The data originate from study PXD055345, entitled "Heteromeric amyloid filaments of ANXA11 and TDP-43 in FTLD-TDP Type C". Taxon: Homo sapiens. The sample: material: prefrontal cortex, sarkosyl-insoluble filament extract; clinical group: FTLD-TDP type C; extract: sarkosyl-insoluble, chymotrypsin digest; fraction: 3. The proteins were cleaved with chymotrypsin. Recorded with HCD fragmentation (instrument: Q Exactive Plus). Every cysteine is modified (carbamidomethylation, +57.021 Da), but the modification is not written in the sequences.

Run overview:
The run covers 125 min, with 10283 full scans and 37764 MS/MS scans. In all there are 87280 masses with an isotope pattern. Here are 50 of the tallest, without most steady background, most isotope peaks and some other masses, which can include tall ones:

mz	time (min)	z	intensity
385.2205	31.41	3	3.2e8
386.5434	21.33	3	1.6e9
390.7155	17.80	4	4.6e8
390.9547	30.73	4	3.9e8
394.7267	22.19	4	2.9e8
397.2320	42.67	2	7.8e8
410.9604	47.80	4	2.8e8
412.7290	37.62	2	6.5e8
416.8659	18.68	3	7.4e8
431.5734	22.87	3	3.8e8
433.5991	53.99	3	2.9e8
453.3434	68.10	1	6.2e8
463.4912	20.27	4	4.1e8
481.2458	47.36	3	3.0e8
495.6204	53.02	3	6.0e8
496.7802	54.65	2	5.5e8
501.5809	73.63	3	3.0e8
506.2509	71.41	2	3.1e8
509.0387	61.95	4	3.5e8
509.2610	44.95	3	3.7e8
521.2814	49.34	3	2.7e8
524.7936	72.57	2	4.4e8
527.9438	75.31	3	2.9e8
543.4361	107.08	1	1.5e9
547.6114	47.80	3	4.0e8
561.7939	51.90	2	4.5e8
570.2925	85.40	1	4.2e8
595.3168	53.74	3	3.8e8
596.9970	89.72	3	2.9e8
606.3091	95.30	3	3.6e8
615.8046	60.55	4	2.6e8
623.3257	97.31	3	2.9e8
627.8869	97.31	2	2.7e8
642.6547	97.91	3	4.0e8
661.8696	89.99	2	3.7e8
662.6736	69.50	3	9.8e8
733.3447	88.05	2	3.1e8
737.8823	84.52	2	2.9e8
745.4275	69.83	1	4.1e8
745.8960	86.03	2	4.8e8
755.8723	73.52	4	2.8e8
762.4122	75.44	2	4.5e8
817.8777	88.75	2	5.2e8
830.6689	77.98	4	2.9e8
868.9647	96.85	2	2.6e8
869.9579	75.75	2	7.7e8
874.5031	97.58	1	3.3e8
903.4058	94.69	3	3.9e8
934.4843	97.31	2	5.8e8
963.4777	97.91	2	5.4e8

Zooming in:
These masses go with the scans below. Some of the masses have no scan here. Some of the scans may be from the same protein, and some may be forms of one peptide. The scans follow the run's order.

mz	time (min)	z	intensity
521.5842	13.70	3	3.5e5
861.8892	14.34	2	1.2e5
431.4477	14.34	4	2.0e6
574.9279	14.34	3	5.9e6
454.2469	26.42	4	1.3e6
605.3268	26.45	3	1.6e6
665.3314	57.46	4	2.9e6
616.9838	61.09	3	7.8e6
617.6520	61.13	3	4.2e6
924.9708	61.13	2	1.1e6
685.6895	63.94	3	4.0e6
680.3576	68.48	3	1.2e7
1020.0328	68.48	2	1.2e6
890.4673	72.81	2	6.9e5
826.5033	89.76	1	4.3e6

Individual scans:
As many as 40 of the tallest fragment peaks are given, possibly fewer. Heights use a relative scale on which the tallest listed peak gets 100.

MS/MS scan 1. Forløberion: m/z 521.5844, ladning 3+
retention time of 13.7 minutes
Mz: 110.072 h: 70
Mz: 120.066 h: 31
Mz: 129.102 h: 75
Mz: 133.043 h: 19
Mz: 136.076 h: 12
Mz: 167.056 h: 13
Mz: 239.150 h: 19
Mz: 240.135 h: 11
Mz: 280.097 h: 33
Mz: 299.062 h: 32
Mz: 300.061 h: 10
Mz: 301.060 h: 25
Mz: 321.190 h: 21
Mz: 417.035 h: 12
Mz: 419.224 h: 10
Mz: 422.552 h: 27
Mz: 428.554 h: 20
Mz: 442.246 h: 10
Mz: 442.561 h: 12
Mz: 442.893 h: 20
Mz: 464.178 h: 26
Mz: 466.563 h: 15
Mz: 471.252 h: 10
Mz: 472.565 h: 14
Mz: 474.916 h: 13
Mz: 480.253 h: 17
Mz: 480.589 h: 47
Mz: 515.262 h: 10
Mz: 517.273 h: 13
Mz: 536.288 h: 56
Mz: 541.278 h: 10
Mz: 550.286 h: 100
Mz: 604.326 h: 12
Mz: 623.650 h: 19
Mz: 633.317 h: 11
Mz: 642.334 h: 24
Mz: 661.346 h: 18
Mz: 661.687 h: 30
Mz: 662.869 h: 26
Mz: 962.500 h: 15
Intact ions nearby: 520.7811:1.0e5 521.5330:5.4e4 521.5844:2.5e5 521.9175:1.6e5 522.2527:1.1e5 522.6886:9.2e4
Peptide: VRAKADSAYHPSCT (90%)
Protein: Choline dehydrogenase, mitochondrial (CHDH, Q8NE62)
What each peak is:
120.07: y1 +T
280.10: y2 +C
464.18: y4 +PS
321.19: b6++
962.50: b9 +SAY
550.29: b10++ +H
642.33: b12++ +PS
239.15: b2-NH3
541.28: b10-H2O++
633.32: b12-H2O++
110.07: imm. H
133.04: imm. C(cam)
136.08: imm. Y

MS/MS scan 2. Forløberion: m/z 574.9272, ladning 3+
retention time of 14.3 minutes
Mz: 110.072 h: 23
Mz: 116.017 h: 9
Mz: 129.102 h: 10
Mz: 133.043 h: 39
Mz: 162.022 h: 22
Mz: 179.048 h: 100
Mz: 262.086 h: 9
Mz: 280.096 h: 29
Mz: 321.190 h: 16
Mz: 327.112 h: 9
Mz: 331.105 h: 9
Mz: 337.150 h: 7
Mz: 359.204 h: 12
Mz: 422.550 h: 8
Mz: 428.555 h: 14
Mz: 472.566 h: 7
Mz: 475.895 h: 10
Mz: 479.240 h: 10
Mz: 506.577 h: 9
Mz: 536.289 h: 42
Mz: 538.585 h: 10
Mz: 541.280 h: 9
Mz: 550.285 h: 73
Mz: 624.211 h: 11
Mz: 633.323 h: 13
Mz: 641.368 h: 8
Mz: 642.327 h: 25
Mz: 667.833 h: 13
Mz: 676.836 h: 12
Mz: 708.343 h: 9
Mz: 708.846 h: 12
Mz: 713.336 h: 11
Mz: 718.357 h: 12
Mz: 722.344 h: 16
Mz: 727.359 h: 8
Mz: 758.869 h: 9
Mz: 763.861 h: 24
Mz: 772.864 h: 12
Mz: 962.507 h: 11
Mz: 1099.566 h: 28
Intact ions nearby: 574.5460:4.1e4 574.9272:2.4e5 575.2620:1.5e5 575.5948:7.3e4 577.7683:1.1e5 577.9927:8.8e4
Compared with scan 1, this peptide measures about 160.03 Da heavier. The peaks in common include scan 1's b6++, b9, b10++ and b12++. Shifted by that mass: that scan's y1 to 280.10 (y2 here), y4 to 624.21 (y5 here).
Peptide: VRAKADSAYHPSCTC (90%)
Protein: Choline dehydrogenase, mitochondrial (CHDH, Q8NE62)
What each peak is:
179.05: y1 +C
280.10: y2 +T
624.21: y5 +PSC
641.37: b6
321.19: b6++
962.51: b9 +SAY
1099.57: b10 +H
550.29: b10++
642.33: b12++ +PS
722.34: b13++ +C
772.86: b14++ +T
262.09: y2-H2O
541.28: b10-H2O++
633.32: b12-H2O++
713.34: b13-H2O++
763.86: b14-H2O++
110.07: imm. H
133.04: imm. C(cam)

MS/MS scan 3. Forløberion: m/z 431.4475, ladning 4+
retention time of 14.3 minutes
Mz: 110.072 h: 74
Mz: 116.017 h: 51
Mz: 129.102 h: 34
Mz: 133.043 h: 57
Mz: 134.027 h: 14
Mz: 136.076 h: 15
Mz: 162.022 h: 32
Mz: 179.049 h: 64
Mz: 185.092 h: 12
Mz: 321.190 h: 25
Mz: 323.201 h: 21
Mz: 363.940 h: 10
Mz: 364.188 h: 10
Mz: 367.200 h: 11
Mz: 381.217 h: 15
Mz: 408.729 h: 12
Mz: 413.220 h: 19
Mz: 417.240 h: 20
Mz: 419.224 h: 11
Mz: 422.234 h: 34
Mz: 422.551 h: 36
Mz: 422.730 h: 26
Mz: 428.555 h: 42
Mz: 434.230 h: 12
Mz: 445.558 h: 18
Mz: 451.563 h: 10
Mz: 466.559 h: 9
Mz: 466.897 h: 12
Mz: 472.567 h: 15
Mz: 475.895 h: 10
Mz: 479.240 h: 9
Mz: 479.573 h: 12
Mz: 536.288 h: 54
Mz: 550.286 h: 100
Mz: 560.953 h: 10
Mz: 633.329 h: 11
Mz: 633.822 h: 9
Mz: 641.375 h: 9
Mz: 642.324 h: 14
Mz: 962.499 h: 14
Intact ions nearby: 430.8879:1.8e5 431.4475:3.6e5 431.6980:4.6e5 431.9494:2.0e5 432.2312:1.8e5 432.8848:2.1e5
The same neutral mass as scan 2, in a different charge state and at about the same time. Recurring here: scan 2's b6, b6++, b9, b10++, b12++ and y1.
Peptide: VRAKADSAYHPSCTC (90%)
Protein: Choline dehydrogenase, mitochondrial (CHDH, Q8NE62)
What each peak is:
179.05: y1 +C
641.38: b6
321.19: b6++
962.50: b9 +SAY
550.29: b10++ +H
642.32: b12++ +PS
428.56: b12+++
633.33: b12-H2O++
633.82: b12-NH3++
110.07: imm. H
133.04: imm. C(cam)
136.08: imm. Y

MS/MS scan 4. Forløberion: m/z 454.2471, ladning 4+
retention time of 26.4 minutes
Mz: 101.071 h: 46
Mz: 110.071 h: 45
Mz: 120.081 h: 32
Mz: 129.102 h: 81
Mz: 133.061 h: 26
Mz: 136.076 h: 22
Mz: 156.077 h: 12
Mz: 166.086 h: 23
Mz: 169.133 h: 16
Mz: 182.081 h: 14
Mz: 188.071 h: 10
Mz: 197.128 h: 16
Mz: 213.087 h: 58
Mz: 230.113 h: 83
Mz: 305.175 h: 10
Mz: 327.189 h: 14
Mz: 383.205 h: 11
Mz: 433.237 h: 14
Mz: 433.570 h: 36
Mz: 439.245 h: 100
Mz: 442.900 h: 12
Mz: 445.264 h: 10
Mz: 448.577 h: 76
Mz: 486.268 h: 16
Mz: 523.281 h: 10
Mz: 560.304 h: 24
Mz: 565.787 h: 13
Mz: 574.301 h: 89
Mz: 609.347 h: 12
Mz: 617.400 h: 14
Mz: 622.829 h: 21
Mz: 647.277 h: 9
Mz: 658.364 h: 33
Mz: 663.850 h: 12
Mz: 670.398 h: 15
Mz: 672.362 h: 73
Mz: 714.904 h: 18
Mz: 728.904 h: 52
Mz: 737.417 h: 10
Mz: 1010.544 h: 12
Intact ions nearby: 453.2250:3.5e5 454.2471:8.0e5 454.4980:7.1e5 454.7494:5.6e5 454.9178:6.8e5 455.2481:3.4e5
Peptide: KLRSANPQDHPVIQPN (99%)
Protein: Choline dehydrogenase, mitochondrial (CHDH, Q8NE62)
What each peak is:
133.06: y1 +N
230.11: y2 +P
670.40: b6
1010.54: b9 +PQD
574.30: b10++ +H
383.21: b10+++
622.83: b11++ +P
672.36: b12++ +V
448.58: b12+++
728.90: b13++ +I
486.27: b13+++
213.09: y2-NH3
327.19: b6-NH3++
565.79: b10-NH3++
663.85: b12-NH3++
169.13: int(PV-CO)
197.13: int(PV)
101.07: imm. Q
110.07: imm. H

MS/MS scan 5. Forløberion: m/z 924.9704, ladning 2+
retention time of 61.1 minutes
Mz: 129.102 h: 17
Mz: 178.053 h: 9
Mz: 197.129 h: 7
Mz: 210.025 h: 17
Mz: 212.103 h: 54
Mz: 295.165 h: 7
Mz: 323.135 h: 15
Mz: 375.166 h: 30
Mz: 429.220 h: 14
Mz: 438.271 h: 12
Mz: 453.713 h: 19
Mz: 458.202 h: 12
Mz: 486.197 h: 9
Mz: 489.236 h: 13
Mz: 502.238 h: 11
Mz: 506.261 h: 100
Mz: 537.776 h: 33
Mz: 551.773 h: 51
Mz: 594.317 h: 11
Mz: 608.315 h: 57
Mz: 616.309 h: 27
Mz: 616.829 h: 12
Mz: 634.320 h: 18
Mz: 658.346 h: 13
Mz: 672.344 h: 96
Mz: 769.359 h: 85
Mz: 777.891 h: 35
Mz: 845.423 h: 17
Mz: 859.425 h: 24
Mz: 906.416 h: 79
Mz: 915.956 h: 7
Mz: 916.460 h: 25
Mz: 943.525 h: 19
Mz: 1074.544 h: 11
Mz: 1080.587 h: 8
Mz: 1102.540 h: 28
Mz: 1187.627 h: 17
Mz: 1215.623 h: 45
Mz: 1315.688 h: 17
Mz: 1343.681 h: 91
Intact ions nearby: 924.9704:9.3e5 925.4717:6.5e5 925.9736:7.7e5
Peptide: RSANPQDHPVIQPNYL (99%)
Protein: Choline dehydrogenase, mitochondrial (CHDH, Q8NE62)
What each peak is:
295.17: y2 +YL
506.26: y4 +PN
634.32: y5 +Q
943.53: y8 +PVI
1080.59: y9 +H
429.22: b4
769.36: b7 +PQD
906.42: b8 +H
453.71: b8++
502.24: b9++ +P
1102.54: b10 +V
551.77: b10++
1215.62: b11 +I
608.32: b11++
1343.68: b12 +Q
672.34: b12++
777.89: b14++ +PN
859.43: b15++ +Y
489.24: y4-NH3
1074.54: a10
1187.63: a11
1315.69: a12
916.46: parent-NH3++
197.13: int(PV)
212.10: int(NP)
375.17: int(PNY)
438.27: int(PVIQ)

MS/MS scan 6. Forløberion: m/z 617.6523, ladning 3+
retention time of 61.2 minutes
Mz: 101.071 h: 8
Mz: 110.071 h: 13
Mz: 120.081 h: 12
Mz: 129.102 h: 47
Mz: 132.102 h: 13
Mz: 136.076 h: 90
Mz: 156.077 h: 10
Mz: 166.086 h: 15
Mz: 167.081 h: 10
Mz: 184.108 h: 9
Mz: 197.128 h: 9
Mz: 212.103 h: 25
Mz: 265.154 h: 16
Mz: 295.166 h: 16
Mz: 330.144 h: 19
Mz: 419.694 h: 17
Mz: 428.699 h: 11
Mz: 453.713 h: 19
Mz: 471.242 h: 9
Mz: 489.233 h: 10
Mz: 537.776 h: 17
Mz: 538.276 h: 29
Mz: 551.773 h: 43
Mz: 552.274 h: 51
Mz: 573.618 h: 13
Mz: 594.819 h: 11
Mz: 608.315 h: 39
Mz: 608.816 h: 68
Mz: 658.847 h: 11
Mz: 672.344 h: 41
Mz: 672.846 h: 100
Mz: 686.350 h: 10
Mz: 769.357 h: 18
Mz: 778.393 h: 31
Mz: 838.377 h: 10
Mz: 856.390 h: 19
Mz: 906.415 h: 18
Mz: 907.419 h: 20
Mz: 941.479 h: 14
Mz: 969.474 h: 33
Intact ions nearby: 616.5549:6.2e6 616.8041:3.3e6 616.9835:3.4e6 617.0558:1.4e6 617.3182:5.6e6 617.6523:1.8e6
Peptide: RSANPQDHPVIQPNYL selected as M+2 (90%)
Protein: Choline dehydrogenase, mitochondrial (CHDH, Q8NE62)
What each peak is:
132.10: y1 +L
295.17: y2 +Y
769.36: b7
906.42: b8 +H
453.71: b8++
551.77: b10++ +PV
608.32: b11++ +I
672.34: b12++ +Q
489.23: y4-NH3
101.07: imm. Q
110.07: imm. H
136.08: imm. Y
552.27: b10++ isotope
608.82: b11++ isotope
672.85: b12++ isotope
907.42: b8 isotope

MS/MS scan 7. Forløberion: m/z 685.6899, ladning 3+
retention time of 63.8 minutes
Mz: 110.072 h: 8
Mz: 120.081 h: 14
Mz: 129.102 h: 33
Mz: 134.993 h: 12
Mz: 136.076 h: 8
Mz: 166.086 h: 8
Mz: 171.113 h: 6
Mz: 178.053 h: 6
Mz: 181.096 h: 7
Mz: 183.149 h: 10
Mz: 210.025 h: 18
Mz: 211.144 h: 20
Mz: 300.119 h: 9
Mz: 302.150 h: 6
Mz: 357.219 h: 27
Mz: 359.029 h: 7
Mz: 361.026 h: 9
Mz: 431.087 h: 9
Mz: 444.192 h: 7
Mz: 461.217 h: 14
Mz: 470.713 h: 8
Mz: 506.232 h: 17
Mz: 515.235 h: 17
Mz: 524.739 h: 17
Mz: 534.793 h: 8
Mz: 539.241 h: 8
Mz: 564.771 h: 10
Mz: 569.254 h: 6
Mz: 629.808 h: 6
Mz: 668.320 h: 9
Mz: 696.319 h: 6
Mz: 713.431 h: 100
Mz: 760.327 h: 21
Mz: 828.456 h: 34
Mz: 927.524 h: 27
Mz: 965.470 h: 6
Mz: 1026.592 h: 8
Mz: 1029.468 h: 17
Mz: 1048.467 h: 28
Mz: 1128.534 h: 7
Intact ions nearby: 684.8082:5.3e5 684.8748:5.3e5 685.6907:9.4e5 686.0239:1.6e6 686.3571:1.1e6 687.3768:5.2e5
Peptide: KM[+15.9949]GQPSDPTAVVDPQTRVL (90%)
Protein: Choline dehydrogenase, mitochondrial (CHDH, Q8NE62)
What each peak is:
713.43: y6
357.22: y6++
828.46: y7 +D
927.52: y8 +V
1026.59: y9 +V
461.22: b4
760.33: b7 +PSD
1029.47: b10 +PTA
515.24: b10++
1128.53: b11 +V
564.77: b11++
444.19: b4-NH3
470.71: b9-H2O++
965.47: b10-CH4SO
506.23: b10-H2O++
171.11: int(AV)
300.12: int(PSD)
569.25: int(PSDPTA)

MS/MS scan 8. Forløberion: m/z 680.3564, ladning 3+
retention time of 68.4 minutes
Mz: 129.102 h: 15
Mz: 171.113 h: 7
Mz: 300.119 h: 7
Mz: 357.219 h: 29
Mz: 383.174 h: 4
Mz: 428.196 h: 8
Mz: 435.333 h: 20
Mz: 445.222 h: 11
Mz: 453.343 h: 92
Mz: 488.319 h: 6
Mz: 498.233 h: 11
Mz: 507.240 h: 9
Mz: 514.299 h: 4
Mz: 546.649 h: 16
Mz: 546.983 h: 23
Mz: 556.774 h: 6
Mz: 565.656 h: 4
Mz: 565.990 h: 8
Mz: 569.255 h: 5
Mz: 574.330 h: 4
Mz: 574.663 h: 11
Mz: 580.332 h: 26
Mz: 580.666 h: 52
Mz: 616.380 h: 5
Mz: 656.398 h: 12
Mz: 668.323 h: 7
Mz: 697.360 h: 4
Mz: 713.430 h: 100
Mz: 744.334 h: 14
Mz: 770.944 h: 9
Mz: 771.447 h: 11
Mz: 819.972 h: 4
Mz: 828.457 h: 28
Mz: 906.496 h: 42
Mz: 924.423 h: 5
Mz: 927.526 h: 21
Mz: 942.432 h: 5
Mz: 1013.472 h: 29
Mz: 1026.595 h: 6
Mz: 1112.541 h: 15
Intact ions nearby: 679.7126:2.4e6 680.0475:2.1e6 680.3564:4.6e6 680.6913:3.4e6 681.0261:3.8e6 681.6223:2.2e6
Against scan 7, this peptide measures about 16.00 Da lighter. Shared peaks include that scan's y6, y6++, y7, y8 and y9. Moved by the same mass, divided by the ion's charge: that scan's b4 to 445.22, b7 to 744.33, b10 to 1013.47, b10++ to 507.24, b11 to 1112.54.
Peptide: KMGQPSDPTAVVDPQTRVL (99%)
Protein: Choline dehydrogenase, mitochondrial (CHDH, Q8NE62)
What each peak is:
488.32: y4
616.38: y5 +Q
713.43: y6 +P
357.22: y6++
828.46: y7 +D
927.53: y8 +V
1026.60: y9 +V
445.22: b4
744.33: b7 +PSD
942.43: b9 +PT
1013.47: b10 +A
507.24: b10++
1112.54: b11 +V
556.77: b11++
428.20: b4-NH3
924.42: b9-H2O
498.23: b10-H2O++
171.11: int(AV)
300.12: int(PSD)
569.26: int(PSDPTA)

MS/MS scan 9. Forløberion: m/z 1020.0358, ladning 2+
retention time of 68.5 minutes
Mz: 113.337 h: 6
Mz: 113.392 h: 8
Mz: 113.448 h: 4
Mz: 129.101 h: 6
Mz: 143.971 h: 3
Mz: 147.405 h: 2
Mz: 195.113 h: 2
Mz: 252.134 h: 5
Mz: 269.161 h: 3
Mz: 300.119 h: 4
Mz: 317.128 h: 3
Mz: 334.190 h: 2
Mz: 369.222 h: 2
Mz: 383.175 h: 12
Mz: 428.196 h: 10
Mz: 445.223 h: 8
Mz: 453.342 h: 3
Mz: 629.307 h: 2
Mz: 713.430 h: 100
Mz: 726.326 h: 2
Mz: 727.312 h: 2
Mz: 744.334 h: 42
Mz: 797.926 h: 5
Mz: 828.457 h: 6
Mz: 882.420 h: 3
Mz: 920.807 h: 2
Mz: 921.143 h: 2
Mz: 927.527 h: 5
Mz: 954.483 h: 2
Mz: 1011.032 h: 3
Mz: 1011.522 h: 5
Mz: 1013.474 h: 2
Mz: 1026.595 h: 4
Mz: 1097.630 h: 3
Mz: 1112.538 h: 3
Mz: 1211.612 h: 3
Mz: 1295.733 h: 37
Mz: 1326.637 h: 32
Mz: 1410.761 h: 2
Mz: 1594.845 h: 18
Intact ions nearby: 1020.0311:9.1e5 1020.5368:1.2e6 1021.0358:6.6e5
The same neutral mass as scan 8, at another charge and at about the same time. The peaks in common include scan 8's b4, b7, b10, b11, y6, y7, y8 and y9.
Peptide: KMGQPSDPTAVVDPQTRVL (99%)
Protein: Choline dehydrogenase, mitochondrial (CHDH, Q8NE62)
What each peak is:
713.43: y6
828.46: y7 +D
927.53: y8 +V
1026.60: y9 +V
1097.63: y10 +A
1295.73: y12 +PT
1410.76: y13 +D
1594.85: y15 +PS
797.93: y15++
445.22: b4
629.31: b6 +PS
744.33: b7 +D
1013.47: b10 +PTA
1112.54: b11 +V
1211.61: b12 +V
1326.64: b13 +D
954.48: b18++
428.20: b4-NH3
726.33: b7-H2O
727.31: b7-NH3
1011.03: parent-H2O++
1011.52: parent-NH3++
300.12: int(PSD)
317.13: int(MGQ)

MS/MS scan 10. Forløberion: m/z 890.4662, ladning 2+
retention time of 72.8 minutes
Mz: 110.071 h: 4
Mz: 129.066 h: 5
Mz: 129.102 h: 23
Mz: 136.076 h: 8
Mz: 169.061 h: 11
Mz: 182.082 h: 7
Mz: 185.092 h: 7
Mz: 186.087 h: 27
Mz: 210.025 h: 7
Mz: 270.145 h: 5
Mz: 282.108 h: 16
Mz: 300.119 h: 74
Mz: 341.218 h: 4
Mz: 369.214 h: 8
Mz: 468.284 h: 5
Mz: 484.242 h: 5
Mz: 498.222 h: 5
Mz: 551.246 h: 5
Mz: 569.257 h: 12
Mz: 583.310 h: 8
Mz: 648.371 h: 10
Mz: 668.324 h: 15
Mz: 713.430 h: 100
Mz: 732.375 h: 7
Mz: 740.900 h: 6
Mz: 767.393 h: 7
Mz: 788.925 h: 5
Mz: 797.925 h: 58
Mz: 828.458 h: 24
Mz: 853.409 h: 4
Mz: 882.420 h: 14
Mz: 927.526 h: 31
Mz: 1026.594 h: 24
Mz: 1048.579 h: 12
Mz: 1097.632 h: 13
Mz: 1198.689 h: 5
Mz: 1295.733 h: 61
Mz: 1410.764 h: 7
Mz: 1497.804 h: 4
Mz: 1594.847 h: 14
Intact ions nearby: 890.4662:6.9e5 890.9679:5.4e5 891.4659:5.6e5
Compared with scan 8, this peptide measures about 259.13 Da lighter. Shared peaks include scan 8's y6, y7, y8 and y9. Moved by the same mass: scan 8's b4 to 186.09 (b2 here), b11 to 853.41 (b9 here).
Peptide: GQPSDPTAVVDPQTRVL (99%)
Protein: Choline dehydrogenase, mitochondrial (CHDH, Q8NE62)
What each peak is:
713.43: y6
828.46: y7 +D
927.53: y8 +V
1026.59: y9 +V
1097.63: y10 +A
1198.69: y11 +T
1295.73: y12 +P
648.37: y12++
1410.76: y13 +D
1497.80: y14 +S
1594.85: y15 +P
797.93: y15++
186.09: b2 +GQ
853.41: b9
788.93: y15-H2O++
169.06: b2-NH3
185.09: int(PS)
270.15: int(PTA)
282.11: int(PSD-H2O)
300.12: int(PSD)
369.21: int(PTAV)
468.28: int(PTAVV)
498.22: int(PSDPT)
569.26: int(PSDPTA)
583.31: int(PTAVVD)

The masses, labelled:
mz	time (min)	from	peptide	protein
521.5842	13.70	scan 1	VRAKADSAYHPSCT	CHDH
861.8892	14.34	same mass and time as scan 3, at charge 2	VRAKADSAYHPSCTC	CHDH
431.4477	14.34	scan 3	VRAKADSAYHPSCTC	CHDH
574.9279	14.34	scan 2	VRAKADSAYHPSCTC	CHDH
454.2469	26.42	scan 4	KLRSANPQDHPVIQPN	CHDH
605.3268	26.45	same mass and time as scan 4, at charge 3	KLRSANPQDHPVIQPN	CHDH
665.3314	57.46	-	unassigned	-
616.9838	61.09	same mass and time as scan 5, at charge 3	RSANPQDHPVIQPNYL	CHDH
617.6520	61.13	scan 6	RSANPQDHPVIQPNYL selected as M+2	CHDH
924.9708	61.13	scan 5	RSANPQDHPVIQPNYL	CHDH
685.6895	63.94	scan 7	KM[+15.9949]GQPSDPTAVVDPQTRVL	CHDH
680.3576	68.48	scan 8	KMGQPSDPTAVVDPQTRVL	CHDH
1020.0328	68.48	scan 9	KMGQPSDPTAVVDPQTRVL	CHDH
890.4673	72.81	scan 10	GQPSDPTAVVDPQTRVL	CHDH
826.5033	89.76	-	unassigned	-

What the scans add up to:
- Scans 1, 2, 3, 4, 5, 6, 7, 8, 9 and 10: 6 peptides of Choline dehydrogenase, mitochondrial (CHDH, Q8NE62). These scans cover residues 436-453 and 502-535 of its 594 residues.